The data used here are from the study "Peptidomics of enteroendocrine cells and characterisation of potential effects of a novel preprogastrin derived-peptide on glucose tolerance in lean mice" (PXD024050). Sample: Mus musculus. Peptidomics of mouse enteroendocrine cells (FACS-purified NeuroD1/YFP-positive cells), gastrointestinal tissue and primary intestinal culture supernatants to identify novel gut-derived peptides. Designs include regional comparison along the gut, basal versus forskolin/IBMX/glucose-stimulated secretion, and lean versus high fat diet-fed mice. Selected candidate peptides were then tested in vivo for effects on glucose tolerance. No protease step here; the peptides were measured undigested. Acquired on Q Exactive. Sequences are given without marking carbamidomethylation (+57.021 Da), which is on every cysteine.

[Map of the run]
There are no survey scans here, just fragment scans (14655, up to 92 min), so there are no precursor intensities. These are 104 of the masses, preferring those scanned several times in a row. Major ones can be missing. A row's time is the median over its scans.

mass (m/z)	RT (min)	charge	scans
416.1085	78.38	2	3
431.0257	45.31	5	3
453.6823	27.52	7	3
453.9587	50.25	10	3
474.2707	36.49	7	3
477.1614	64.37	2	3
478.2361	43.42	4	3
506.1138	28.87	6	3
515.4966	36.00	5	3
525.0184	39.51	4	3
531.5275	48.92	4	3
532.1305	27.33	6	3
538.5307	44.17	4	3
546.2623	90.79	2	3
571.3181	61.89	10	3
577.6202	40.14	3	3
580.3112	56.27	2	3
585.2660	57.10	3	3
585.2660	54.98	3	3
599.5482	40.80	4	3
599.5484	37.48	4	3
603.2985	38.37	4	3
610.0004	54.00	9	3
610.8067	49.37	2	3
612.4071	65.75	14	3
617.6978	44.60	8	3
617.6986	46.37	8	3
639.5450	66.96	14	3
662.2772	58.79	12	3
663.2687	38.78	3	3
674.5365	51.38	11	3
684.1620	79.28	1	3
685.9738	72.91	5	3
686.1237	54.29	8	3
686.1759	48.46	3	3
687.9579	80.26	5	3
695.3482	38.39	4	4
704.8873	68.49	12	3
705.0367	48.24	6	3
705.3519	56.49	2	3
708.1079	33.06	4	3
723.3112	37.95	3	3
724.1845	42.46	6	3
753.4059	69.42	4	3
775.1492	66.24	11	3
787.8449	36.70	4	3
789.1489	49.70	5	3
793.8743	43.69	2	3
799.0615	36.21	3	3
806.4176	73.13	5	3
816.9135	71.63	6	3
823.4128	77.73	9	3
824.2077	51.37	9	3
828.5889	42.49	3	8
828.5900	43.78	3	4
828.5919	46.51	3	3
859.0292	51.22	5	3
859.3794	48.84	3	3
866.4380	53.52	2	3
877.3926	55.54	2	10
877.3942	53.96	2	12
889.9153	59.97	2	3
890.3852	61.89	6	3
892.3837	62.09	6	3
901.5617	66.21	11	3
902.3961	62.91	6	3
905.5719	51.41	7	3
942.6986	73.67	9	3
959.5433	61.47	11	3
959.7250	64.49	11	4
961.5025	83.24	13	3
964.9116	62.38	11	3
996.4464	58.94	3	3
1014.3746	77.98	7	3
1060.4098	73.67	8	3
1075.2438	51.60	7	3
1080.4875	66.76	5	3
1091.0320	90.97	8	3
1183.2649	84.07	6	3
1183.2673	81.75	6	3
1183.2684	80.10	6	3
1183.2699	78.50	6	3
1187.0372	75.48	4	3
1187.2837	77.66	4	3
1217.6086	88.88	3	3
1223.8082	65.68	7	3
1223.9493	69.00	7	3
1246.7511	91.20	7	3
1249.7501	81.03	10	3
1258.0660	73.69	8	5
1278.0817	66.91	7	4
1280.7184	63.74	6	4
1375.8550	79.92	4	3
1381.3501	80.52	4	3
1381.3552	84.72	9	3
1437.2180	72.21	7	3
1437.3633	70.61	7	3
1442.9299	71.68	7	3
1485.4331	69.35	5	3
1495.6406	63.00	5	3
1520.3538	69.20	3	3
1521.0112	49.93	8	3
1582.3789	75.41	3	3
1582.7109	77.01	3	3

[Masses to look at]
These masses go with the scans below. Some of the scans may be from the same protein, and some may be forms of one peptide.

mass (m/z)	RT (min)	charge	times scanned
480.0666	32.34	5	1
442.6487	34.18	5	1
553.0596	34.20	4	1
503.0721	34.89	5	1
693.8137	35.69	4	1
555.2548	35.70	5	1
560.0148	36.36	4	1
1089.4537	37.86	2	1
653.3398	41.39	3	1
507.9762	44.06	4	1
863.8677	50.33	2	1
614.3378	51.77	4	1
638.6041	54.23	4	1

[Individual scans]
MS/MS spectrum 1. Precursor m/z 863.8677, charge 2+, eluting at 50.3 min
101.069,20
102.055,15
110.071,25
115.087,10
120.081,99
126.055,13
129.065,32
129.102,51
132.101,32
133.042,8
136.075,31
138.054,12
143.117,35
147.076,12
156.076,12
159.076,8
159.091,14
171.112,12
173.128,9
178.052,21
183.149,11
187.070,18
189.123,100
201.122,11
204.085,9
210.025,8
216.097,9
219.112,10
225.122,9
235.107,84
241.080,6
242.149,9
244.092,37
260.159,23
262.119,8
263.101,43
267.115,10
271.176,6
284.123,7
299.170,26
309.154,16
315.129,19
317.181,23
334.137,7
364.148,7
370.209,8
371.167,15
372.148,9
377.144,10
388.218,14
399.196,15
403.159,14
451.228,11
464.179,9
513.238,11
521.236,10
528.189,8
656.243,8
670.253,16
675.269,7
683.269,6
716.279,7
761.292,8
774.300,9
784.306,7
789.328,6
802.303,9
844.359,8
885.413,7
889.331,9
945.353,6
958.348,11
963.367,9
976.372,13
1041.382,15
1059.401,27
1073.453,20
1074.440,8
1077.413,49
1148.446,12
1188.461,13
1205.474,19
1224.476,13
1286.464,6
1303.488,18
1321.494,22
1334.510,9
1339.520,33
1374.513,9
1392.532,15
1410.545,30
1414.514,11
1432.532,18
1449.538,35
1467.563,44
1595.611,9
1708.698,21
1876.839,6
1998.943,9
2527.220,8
Match: DFNSNSHSSTFDAGAGI
Probability correct: 0.99
Not ruled out: n/a
Peaks accounted for: 189.123 [y2]; 120.081 [imm(F)]; 235.107 [a2]; 1077.413 [b10]; 1467.563 [b14]; 263.101 [b2]; 244.092 [int. DAG]; 1449.538 [b14-H2O]; 1339.520 [b12]; 132.101 [y1]; 129.065 [int. AG]; 1410.545 [b13]; 1059.401 [b10-H2O]; 299.170 [y4-H2O]; 110.071 [imm(H)]; 317.181 [y4]; 260.159 [y3]; 1321.494 [b12-H2O]; 315.129 [int. DAGA]; 187.070 [int. DA]; 670.253 [b12 2+]; 1392.532 [b13-H2O]; 388.218 [y5]; 1224.476 [b11]; 976.372 [b9]; 171.112 [y2-H2O]; 958.348 [b9-H2O]; 377.144 [b3]; 1595.611 [b16]; 242.149 [y3-H2O]; 889.331 [b8]; 802.303 [b7]; 464.179 [b4]; 761.292 [b15-NH3 2+]; 159.076 [int. DA-CO]; 262.119 [int. FN]; 364.148 [int. TFD]; 334.137 [int. FDA]; 784.306 [b7-H2O]; 789.328 [b16-H2O 2+]

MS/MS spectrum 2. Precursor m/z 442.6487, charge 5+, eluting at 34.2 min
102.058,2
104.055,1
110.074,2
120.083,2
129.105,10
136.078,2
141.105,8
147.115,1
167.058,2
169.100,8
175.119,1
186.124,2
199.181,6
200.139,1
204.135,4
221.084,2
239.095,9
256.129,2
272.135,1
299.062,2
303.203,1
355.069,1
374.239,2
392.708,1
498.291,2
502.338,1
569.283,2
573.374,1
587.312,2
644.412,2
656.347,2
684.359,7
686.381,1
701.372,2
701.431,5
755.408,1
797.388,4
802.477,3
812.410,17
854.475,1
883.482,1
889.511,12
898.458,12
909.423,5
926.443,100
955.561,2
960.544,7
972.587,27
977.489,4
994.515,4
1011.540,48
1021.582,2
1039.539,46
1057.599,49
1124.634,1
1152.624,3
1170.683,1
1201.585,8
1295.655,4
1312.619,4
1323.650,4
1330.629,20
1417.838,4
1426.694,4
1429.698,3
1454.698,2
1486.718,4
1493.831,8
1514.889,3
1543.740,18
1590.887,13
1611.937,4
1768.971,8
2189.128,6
Match: RDGRGAAQNIIPASTGAAKAVGK
Probability correct: 0.99
Not ruled out: n/a
Peaks accounted for: 1057.599 [y12]; 1011.540 [a10]; 1039.539 [b10]; 812.410 [b8]; 889.511 [y10]; 960.544 [y11]; 684.359 [b7]; 909.423 [b9-NH3]; 701.431 [y8]; 204.135 [y2]; 1152.624 [b11]; 802.477 [y9]; 256.129 [int. PAS]; 644.412 [y7]; 186.124 [y2-H2O]; 374.239 [y4]; 1124.634 [a11]; 272.135 [b2]; 573.374 [y6]; 502.338 [y5]; 1170.683 [y13]; 854.475 [y19-NH3 2+]; 147.115 [y1]; 303.203 [y3]; 200.139 [int. AK]

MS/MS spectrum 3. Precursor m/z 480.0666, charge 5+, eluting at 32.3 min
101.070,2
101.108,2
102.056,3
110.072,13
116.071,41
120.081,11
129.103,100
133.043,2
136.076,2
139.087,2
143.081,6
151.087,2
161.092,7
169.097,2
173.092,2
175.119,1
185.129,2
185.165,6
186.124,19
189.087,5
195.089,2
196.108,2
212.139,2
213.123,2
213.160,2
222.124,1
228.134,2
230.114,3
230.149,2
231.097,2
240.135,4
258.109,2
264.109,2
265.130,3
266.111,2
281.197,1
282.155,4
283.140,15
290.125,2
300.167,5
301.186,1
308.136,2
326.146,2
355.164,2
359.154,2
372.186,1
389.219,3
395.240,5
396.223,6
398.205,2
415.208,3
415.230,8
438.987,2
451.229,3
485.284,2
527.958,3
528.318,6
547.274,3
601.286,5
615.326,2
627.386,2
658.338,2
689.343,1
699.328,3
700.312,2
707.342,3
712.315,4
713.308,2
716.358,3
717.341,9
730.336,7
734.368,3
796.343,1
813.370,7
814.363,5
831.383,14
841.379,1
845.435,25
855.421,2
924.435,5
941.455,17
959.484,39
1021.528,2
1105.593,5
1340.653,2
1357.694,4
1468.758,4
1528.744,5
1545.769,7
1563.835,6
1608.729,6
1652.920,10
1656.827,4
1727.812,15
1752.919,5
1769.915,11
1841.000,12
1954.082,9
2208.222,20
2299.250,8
Match: STHGKFNGTVKAENGKLVINGKP
Probability correct: 0.99
Not ruled out: n/a
Peaks accounted for: 116.071 [y1]; 2208.222 [y21]; 110.072 [imm(H)]; 120.081 [imm(F)]; 1769.915 [b17]; 415.230 [y4]; 161.092 [a2]; 528.318 [y5]; 1752.919 [b17-NH3]; 1528.744 [b15]; 300.167 [int. NGK]; 189.087 [b2]; 1656.827 [b16]; 1357.694 [b13]; 415.208 [b8 2+]; 102.056 [imm(E)]; 1340.653 [b13-NH3]; 398.205 [y4-NH3]; 658.338 [b6]; 308.136 [b3-H2O]; 326.146 [b3]; 101.108 [imm(K)]; 627.386 [y6]; 301.186 [y3]; 372.186 [int. NGTV]

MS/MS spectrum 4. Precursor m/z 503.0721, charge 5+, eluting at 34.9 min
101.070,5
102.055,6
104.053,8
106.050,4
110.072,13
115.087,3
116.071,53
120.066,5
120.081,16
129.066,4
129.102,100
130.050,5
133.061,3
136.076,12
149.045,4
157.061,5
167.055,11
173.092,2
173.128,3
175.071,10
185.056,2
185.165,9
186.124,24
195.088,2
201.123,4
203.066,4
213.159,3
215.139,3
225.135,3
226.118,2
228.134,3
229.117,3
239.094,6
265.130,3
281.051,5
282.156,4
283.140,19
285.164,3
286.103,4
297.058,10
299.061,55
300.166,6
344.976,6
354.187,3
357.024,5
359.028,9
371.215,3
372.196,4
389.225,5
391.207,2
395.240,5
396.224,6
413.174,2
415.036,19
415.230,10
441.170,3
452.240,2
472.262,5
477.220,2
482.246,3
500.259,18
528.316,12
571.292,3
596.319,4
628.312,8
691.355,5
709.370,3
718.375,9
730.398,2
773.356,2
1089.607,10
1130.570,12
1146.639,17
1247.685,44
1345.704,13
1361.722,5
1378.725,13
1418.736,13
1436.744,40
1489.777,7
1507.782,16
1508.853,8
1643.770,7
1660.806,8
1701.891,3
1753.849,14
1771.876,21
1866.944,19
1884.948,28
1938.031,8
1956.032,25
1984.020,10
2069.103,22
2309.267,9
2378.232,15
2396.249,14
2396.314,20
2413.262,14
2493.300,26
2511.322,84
Against scan 3, this peptide measures about 115.03 Da heavier. Recurring here: that scan's y1, y4 and y5. Moved by the same mass: scan 3's b3 to 441.170 (b4 here), b6 to 773.356 (b7 here), b15 to 1643.770 (b16 here), b16 to 1771.876 (b17 here), b17 to 1884.948 (b18 here).
Match: DSTHGKFNGTVKAENGKLVINGKP
Probability correct: 0.90
Not ruled out: n/a
Peaks accounted for: 2511.322 [precursor]; 116.071 [y1]; 1884.948 [b18]; 1956.032 [a19]; 1771.876 [b17]; 2396.314 [y23]; 1866.944 [b18-H2O]; 1146.639 [y22-NH3 2+]; 120.081 [imm(F)]; 2378.232 [b23-H2O]; 1753.849 [b17-H2O]; 2396.249 [b23]; 110.072 [imm(H)]; 528.316 [y5]; 1984.020 [b19]; 175.071 [a2]; 415.230 [y4]; 2309.267 [y22]; 628.312 [b12-NH3 2+]; 1643.770 [b16]; 102.055 [imm(E)]; 300.166 [int. NGK]; 286.103 [b3-H2O]; 203.066 [b2]; 441.170 [b4]; 773.356 [b7]; 413.174 [a4]; 185.056 [b2-H2O]

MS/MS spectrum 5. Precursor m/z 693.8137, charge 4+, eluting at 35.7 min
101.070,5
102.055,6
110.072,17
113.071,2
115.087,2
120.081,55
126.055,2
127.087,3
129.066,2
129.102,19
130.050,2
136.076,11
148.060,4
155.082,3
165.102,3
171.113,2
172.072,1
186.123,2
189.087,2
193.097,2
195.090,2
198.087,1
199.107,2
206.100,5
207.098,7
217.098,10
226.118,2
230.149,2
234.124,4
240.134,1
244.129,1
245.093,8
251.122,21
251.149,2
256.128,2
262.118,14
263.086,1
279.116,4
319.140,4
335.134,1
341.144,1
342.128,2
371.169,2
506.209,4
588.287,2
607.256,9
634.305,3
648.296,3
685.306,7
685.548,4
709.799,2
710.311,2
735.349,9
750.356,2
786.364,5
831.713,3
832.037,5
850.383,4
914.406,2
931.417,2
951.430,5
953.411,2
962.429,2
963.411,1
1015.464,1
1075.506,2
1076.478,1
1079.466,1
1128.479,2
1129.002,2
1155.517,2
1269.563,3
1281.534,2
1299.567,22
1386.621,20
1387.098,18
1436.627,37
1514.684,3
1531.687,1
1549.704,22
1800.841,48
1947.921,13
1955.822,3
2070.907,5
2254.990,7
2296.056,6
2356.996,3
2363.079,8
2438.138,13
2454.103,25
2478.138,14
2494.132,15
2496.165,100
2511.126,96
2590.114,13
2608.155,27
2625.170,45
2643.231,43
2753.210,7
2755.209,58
Match: FNGPTGKDNYELHGYQTDKTKDDE
Probability correct: 0.99
Not ruled out: n/a
Peaks accounted for: 2511.126 [y22]; 120.081 [imm(F)]; 2625.170 [b23]; 1436.627 [y12]; 2608.155 [b23-NH3]; 2454.103 [y21]; 1299.567 [y11]; 1549.704 [y13]; 1386.621 [precursor 2+]; 110.072 [imm(H)]; 2494.132 [y22-NH3]; 262.118 [b2]; 136.076 [imm(Y)]; 735.349 [y6]; 607.256 [y5]; 245.093 [b2-NH3]; 102.055 [imm(E)]; 951.430 [y8]; 2070.907 [y17]; 101.070 [imm(Q)]; 786.364 [y20 3+]; 148.060 [y1]; 506.209 [y4]; 850.383 [y7]; 234.124 [a2]; 319.140 [b3]; 127.087 [int. GP-CO]; 155.082 [int. GP]; 251.149 [int. LH]; 914.406 [b9-NH3]; 130.050 [y1-H2O]; 931.417 [b9]; 710.311 [y12-NH3 2+]; 171.113 [int. PT-CO]; 953.411 [b17-NH3 2+]; 230.149 [int. KT]; 256.128 [int. GPT]; 199.107 [int. PT]; 186.123 [int. GK]; 263.086 [y2]; 172.072 [int. NG]; 1079.466 [y9]; 1531.687 [y13-H2O]; 1076.478 [b10-H2O]; 244.129 [int. KD]

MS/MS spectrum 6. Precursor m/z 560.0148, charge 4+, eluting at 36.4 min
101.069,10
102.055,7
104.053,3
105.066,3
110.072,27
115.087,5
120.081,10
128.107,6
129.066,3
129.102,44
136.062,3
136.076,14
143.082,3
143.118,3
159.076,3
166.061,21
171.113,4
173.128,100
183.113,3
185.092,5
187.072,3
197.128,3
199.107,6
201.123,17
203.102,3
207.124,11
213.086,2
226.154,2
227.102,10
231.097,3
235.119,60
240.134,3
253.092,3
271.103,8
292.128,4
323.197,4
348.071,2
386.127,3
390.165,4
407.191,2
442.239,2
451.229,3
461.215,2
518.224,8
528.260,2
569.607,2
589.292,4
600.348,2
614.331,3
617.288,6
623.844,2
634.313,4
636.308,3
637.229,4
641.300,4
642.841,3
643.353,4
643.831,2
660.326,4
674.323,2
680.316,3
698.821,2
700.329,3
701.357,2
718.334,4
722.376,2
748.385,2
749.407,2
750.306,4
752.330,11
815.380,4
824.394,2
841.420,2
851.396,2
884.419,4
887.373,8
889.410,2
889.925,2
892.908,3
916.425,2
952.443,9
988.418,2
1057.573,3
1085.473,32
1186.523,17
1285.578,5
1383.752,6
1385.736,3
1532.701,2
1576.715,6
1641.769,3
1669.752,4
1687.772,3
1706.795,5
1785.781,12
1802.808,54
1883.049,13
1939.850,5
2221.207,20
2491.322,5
Match: SIPHPEYQVTPTHLNHDHD
Probability correct: 0.99
Not ruled out: n/a
Peaks accounted for: 173.128 [a2]; 235.119 [int. PH]; 1802.808 [y15]; 1085.473 [y9]; 110.072 [imm(H)]; 201.123 [b2]; 1186.523 [y10]; 136.076 [imm(Y)]; 1785.781 [y15-NH3]; 752.330 [int. PHPEYQ]; 207.124 [int. PH-CO]; 227.102 [int. PE]; 952.443 [b8]; 887.373 [y7]; 518.224 [int. PEYQ]; 271.103 [y2]; 102.055 [imm(E)]; 617.288 [int. PEYQV]; 199.107 [int. TP]; 1576.715 [y13]; 1939.850 [y16]; 1285.578 [y11]; 390.165 [int. PEY]; 637.229 [y5]; 171.113 [int. TP-CO]; 292.128 [int. YQ]; 718.334 [int. PEYQVT]; 750.306 [y6]; 1687.772 [y14-H2O]; 183.113 [b2-H2O]; 892.908 [y15-H2O 2+]; 386.127 [y3]; 253.092 [y2-H2O]; 461.215 [int. PHPE]; 213.086 [y5 3+]; 988.418 [y8]; 824.394 [b7]; 698.821 [y12-NH3 2+]

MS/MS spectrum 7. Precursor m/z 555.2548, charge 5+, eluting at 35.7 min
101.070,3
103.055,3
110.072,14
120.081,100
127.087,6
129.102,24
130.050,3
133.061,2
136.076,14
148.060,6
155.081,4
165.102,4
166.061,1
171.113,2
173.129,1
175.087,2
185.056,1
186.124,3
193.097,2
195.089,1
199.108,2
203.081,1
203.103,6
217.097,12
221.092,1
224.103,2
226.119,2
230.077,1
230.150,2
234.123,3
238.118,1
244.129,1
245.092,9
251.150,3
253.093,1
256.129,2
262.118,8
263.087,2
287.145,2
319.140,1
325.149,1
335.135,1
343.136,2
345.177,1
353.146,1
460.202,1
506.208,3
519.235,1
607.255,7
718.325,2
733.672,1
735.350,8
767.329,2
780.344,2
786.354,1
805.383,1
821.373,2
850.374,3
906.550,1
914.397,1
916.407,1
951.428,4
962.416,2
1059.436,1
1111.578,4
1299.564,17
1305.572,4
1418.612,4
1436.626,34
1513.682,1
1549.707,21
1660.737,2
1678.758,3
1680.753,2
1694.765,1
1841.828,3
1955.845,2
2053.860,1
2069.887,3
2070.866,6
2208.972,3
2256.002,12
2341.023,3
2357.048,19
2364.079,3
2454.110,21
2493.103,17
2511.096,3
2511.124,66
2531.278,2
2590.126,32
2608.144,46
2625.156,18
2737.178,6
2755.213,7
Same neutral mass as scan 5, at another charge and at about the same time. Recurring here: that scan's y8, y11, y12, y13, y17, y20 3+, y21 and y22.
Match: FNGPTGKDNYELHGYQTDKTKDDE
Probability correct: 0.99
Not ruled out: n/a
Peaks accounted for: 120.081 [imm(F)]; 2511.124 [y22]; 2608.144 [b23-NH3]; 1436.626 [y12]; 2454.110 [y21]; 1549.707 [y13]; 2357.048 [y20]; 2625.156 [b23]; 2493.103 [b22-NH3]; 1299.564 [y11]; 110.072 [imm(H)]; 136.076 [imm(Y)]; 2256.002 [y19]; 245.092 [b2-NH3]; 262.118 [b2]; 735.350 [y6]; 607.255 [y5]; 127.087 [int. GP-CO]; 2070.866 [y17]; 148.060 [y1]; 155.081 [int. GP]; 1418.612 [y12-H2O]; 951.428 [y8]; 1678.758 [y14]; 234.123 [a2]; 101.070 [imm(Q)]; 130.050 [y1-H2O]; 1841.828 [y15]; 186.124 [int. GK]; 251.150 [int. LH]; 506.208 [y4]; 850.374 [y7]; 1660.737 [y14-H2O]; 263.087 [y2]; 1955.845 [y16]; 193.097 [int. GY-CO]; 171.113 [int. PT-CO]; 230.150 [int. KT]; 718.325 [y6-NH3]; 199.108 [int. PT]; 256.129 [int. GPT]; 319.140 [b3]; 786.354 [y20 3+]; 460.202 [int. TKDD]; 1513.682 [b14-NH3]; 221.092 [int. GY]; 2053.860 [y17-NH3]; 733.672 [y18 3+]; 230.077 [int. DN]; 238.118 [int. GPT-H2O]; 195.089 [int. HG]; 345.177 [int. TDK]; 244.129 [int. KD]; 914.397 [b9-NH3]

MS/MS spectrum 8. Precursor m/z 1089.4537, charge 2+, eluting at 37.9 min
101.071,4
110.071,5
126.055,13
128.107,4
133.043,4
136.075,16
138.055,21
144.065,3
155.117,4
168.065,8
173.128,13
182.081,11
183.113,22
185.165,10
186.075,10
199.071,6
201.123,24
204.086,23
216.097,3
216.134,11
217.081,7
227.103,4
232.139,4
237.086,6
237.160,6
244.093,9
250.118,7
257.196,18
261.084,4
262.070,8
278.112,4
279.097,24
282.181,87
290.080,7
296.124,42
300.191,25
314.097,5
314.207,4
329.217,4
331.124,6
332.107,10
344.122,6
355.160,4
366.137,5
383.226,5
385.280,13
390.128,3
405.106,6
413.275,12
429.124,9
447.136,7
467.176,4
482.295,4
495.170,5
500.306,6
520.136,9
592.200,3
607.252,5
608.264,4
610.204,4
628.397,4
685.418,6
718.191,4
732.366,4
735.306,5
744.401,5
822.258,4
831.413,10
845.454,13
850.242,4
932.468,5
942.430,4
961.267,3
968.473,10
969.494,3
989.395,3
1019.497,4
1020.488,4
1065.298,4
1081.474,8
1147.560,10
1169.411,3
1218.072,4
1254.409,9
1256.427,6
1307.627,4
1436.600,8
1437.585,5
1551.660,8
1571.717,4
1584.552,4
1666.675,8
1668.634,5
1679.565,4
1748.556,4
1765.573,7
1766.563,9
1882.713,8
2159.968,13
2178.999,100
Match: VTVISKGCSSQCEDDSENY
Probability correct: 0.99
Not ruled out: n/a
Peaks accounted for: 282.181 [b3-H2O]; 296.124 [y2]; 300.191 [b3]; 201.123 [b2]; 279.097 [y2-NH3]; 183.113 [b2-H2O]; 136.075 [imm(Y)]; 845.454 [b8]; 173.128 [a2]; 385.280 [a4]; 413.275 [b4]; 182.081 [y1]; 332.107 [int. DSE]; 1147.560 [b11]; 520.136 [int. CEDD]; 1551.660 [b14]; 1666.675 [b15]; 447.136 [int. EDDS]; 405.106 [int. CED]; 685.418 [b7]; 331.124 [int. SEN]; 500.306 [b5]; 314.097 [int. DSE-H2O]; 495.170 [y4-NH3]; 101.071 [imm(Q)]; 482.295 [b5-H2O]; 133.043 [imm(C(cam))]; 1307.627 [b12]; 278.112 [y2-H2O]; 314.207 [int. TVI]; 610.204 [y5-NH3]; 628.397 [b6]; 329.217 [int. ISK]; 989.395 [y17 2+]

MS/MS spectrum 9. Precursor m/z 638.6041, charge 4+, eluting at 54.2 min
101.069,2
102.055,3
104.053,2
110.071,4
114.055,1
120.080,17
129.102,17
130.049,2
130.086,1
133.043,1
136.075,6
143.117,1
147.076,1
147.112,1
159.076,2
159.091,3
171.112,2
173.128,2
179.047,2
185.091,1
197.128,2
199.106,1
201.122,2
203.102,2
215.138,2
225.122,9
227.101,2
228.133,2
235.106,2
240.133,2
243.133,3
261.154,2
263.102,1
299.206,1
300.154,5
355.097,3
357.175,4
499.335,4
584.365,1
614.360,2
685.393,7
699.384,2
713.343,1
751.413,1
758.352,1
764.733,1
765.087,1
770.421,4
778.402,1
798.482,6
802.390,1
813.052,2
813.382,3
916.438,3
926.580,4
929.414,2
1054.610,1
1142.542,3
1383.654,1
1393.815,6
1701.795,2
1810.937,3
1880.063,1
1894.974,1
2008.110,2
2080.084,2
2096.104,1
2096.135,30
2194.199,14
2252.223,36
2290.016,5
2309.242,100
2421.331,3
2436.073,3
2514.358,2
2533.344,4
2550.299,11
Match: [+42.0106]-SLGGVSEASRATPEIQKIADKVRP
Probability correct: 0.99
Not ruled out: n/a
Peaks accounted for: 2309.242 [y22]; 2252.223 [y21]; 2096.135 [y19]; 225.122 [b2-H2O]; 685.393 [y6]; 1393.815 [y12]; 798.482 [y7]; 300.154 [b3]; 499.335 [y4]; 357.175 [b4]; 926.580 [y8]; 770.421 [y22 3+]; 102.055 [a1]; 243.133 [b2]; 171.112 [int. LG]; 215.138 [a2]; 101.069 [imm(Q)]; 227.101 [int. PE]; 699.384 [y19 3+]; 159.076 [int. AS]; 228.133 [int. LGG]; 614.360 [y5]; 130.049 [b1]; 1880.063 [y17]; 751.413 [y21 3+]; 584.365 [y10 2+]; 143.117 [int. LG-CO]; 199.106 [int. TP]

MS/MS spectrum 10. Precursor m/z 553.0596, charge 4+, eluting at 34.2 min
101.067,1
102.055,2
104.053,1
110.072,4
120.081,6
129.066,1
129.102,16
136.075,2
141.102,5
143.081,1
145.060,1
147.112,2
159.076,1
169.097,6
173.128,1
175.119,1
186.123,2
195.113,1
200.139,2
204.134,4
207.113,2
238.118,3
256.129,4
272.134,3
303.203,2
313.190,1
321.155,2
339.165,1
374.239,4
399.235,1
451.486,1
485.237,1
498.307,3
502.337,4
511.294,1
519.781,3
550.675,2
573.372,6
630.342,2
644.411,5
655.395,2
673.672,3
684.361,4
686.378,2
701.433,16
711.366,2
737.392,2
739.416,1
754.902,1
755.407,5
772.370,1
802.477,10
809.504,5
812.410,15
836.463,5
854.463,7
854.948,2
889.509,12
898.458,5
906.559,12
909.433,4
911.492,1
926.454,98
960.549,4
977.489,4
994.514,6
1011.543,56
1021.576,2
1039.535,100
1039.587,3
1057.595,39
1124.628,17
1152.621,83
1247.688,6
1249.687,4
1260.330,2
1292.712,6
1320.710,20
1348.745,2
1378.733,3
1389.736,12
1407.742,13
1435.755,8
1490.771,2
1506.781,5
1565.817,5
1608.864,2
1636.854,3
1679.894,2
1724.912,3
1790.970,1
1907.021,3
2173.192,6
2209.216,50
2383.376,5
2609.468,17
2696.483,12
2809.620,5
The same neutral mass as scan 2, at another charge and at about the same time. The peaks in common include scan 2's y5, y6, y7, y8, y9, y10, y11 and y12.
Match: RDGRGAAQNIIPASTGAAKAVGK
Probability correct: 0.99
Not ruled out: n/a
Peaks accounted for: 1039.535 [b10]; 926.454 [b9]; 1152.621 [b11]; 1011.543 [a10]; 2209.216 [precursor]; 1057.595 [y12]; 1320.710 [b13]; 1124.628 [a11]; 129.102 [y1-H2O]; 701.433 [y8]; 812.410 [b8]; 1407.742 [b14]; 889.509 [y10]; 1389.736 [b14-H2O]; 802.477 [y9]; 169.097 [int. PA]; 1292.712 [a13]; 573.372 [y6]; 644.411 [y7]; 1565.817 [b16]; 141.102 [int. PA-CO]; 898.458 [a9]; 684.361 [b7]; 204.134 [y2]; 374.239 [y4]; 1249.687 [b12]; 909.433 [b9-NH3]; 502.337 [y5]; 256.129 [int. PAS]; 960.549 [y11]; 1907.021 [b20]; 238.118 [int. PAS-H2O]; 1636.854 [b17]; 272.134 [b2]; 1039.587 [y12-H2O]; 147.112 [y1]; 200.139 [int. AK]; 303.203 [y3]; 1608.864 [a17]; 186.123 [y2-H2O]; 1490.771 [b15-H2O]; 485.237 [int. PASTGA]; 159.076 [int. AS]; 129.066 [int. GA]; 754.902 [b15 2+]; 143.081 [int. AA]

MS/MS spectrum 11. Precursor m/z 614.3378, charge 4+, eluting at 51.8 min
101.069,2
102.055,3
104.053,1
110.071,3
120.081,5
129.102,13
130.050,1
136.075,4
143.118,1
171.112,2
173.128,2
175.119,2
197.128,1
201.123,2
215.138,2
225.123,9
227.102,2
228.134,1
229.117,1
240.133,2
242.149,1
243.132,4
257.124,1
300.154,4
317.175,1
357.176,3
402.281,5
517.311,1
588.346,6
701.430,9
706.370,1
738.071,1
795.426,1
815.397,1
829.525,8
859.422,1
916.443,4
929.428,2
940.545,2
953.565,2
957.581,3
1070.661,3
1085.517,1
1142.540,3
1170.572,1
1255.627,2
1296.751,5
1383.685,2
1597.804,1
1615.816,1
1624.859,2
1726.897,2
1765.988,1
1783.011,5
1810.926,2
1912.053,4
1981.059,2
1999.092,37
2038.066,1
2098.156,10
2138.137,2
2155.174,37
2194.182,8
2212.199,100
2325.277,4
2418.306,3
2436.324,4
Relative to scan 9, the neutral mass is about 97.07 Da lighter. Recurring here: that scan's b1, b2, b3 and b4. Moved by the same mass: that scan's y7 to 701.430 (y6 here), y8 to 829.525 (y7 here), y12 to 1296.751 (y11 here), y17 to 1783.011 (y16 here), y19 to 1999.092 (y18 here).
Match: [+42.0106]-SLGGVSEASRATPEIQKIADKVR
Probability correct: 0.99
Not ruled out: n/a
Peaks accounted for: 2212.199 [y21]; 2155.174 [y20]; 1999.092 [y18]; 2098.156 [y19]; 225.123 [b2-H2O]; 701.430 [y6]; 2194.182 [y21-H2O]; 829.525 [y7]; 588.346 [y5]; 1783.011 [y16]; 1296.751 [y11]; 402.281 [y3]; 1912.053 [y17]; 2325.277 [y22]; 300.154 [b3]; 243.132 [b2]; 1070.661 [y9]; 102.055 [a1]; 357.176 [b4]; 957.581 [y8]; 1981.059 [y18-H2O]; 227.102 [int. PE]; 2138.137 [y20-NH3]; 175.119 [y1]; 1255.627 [b13]; 171.112 [int. LG]; 215.138 [a2]; 130.050 [b1]; 517.311 [y4]; 228.134 [int. LGG]; 143.118 [int. LG-CO]; 1765.988 [y16-NH3]; 738.071 [y21 3+]; 242.149 [int. IQ]

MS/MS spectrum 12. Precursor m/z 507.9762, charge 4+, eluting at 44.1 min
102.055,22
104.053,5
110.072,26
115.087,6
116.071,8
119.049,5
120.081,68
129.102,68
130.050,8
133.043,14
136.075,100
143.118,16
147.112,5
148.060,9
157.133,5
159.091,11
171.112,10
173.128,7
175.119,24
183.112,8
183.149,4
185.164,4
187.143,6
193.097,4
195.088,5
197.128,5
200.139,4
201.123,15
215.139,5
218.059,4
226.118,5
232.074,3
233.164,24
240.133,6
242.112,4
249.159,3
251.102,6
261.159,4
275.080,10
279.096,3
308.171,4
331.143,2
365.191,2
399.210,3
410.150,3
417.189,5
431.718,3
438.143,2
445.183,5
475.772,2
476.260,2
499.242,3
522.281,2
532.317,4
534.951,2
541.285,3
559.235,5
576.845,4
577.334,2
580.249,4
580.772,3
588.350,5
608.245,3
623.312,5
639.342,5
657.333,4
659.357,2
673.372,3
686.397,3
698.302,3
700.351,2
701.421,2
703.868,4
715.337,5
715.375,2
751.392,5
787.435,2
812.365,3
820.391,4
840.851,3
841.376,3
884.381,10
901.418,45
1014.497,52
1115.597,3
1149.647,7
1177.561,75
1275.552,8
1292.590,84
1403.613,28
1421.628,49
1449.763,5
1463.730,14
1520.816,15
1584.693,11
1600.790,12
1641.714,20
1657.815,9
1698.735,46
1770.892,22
Match: VACGGYEDYLWRCSHR
Probability correct: 0.99
Not ruled out: n/a
Peaks accounted for: 136.075 [imm(Y)]; 1292.590 [y9]; 1177.561 [y8]; 1014.497 [y7]; 1421.628 [y10]; 1698.735 [y13]; 901.418 [y6]; 1403.613 [y10-H2O]; 110.072 [imm(H)]; 175.119 [y1]; 102.055 [imm(E)]; 1641.714 [y12]; 143.118 [a2]; 133.043 [imm(C(cam))]; 159.091 [imm(W)]; 1584.693 [y11]; 884.381 [y6-NH3]; 275.080 [int. CGG]; 171.112 [b2]; 1275.552 [y9-NH3]; 251.102 [int. DY-CO]; 445.183 [b5]; 417.189 [a5]; 715.337 [y5]; 559.235 [y4]; 218.059 [int. CG]; 580.249 [a6]; 232.074 [int. AC]; 580.772 [y8-NH3 2+]; 279.096 [int. DY]; 399.210 [y3]; 608.245 [b6]; 499.242 [y7-NH3 2+]; 438.143 [int. CGGY]; 331.143 [b3]

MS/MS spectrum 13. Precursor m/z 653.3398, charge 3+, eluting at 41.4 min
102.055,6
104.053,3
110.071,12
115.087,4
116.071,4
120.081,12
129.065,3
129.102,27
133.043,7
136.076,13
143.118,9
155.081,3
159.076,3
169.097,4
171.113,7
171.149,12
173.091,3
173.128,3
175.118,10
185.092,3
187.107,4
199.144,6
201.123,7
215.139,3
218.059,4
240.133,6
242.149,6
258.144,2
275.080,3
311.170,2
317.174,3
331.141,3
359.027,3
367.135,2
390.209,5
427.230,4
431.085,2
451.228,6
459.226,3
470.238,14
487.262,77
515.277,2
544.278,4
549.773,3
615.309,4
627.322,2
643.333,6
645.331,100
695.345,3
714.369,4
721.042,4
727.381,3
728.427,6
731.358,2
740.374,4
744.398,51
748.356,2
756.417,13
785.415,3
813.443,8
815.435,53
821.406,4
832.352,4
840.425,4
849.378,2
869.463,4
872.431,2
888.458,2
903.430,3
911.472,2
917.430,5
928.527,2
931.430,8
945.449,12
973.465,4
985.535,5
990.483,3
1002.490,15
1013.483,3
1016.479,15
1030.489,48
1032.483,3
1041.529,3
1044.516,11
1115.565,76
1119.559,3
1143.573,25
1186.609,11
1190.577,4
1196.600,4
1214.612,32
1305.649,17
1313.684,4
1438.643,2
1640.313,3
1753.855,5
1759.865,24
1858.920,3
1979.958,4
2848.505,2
Match: VVCRQLGCGLAVSAPGSAR
Probability correct: 0.99
Not ruled out: n/a
Peaks accounted for: 645.331 [y7]; 487.262 [y5]; 815.435 [y9]; 744.398 [y8]; 1030.489 [b9]; 1214.612 [b11]; 1143.573 [b10]; 1759.865 [y17]; 1002.490 [a9]; 470.238 [y5-NH3]; 756.417 [b6]; 171.149 [a2]; 1186.609 [a11]; 175.118 [y1]; 143.118 [int. LG-CO]; 813.443 [b7]; 171.113 [int. LG]; 133.043 [imm(C(cam))]; 643.333 [b5]; 728.427 [a6]; 242.149 [int. QL]; 199.144 [b2]; 985.535 [y11]; 390.209 [y4]; 187.107 [int. VS]; 1313.684 [b12]; 973.465 [b8]; 169.097 [int. AP]; 218.059 [int. GC]; 1196.600 [b11-H2O]; 1858.920 [y18]; 275.080 [int. GCG]; 155.081 [int. PG]; 159.076 [int. SA]; 331.141 [int. LGC]; 928.527 [y10]; 258.144 [b4 2+]; 515.277 [b4]; 627.322 [y7-H2O]

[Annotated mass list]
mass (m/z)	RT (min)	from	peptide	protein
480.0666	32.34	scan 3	STHGKFNGTVKAENGKLVINGKP	Gapdh
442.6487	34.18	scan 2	RDGRGAAQNIIPASTGAAKAVGK	Gapdh
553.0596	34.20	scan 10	RDGRGAAQNIIPASTGAAKAVGK	Gapdh
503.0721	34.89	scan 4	DSTHGKFNGTVKAENGKLVINGKP	Gapdh
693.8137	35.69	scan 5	FNGPTGKDNYELHGYQTDKTKDDE	Cstdc5
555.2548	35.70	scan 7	FNGPTGKDNYELHGYQTDKTKDDE	Cstdc5
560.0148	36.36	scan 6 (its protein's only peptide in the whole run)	SIPHPEYQVTPTHLNHDHD	Klk13 (rests on one peptide)
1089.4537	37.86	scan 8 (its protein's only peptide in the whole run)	VTVISKGCSSQCEDDSENY	Psca (rests on one peptide)
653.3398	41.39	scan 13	VVCRQLGCGLAVSAPGSAR	Dmbt1
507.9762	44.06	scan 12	VACGGYEDYLWRCSHR	Dmbt1
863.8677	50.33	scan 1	DFNSNSHSSTFDAGAGI	Gapdh
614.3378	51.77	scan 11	[+42.0106]-SLGGVSEASRATPEIQKIADKVR	Cstdc5
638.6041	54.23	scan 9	[+42.0106]-SLGGVSEASRATPEIQKIADKVRP	Cstdc5

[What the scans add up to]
- Scans 1, 2, 3, 4 and 10: 4 peptides of Glyceraldehyde-3-phosphate dehydrogenase (Gapdh, P16858). These scans cover residues 48-71, 195-217 and 283-299 of its 333 residues.
- Scans 5, 7, 9 and 11: 3 peptides of Cystatin domain containing 5 (Cstdc5, Q497J0). These scans cover residues 2-25 and 70-93 of its 97 residues.
- Scans 12 and 13: 2 peptides of Scavenger receptor cysteine-rich domain-containing protein DMBT1 (Dmbt1, Q60997). These scans cover residues 104-119 and 499-517 of its 2085 residues.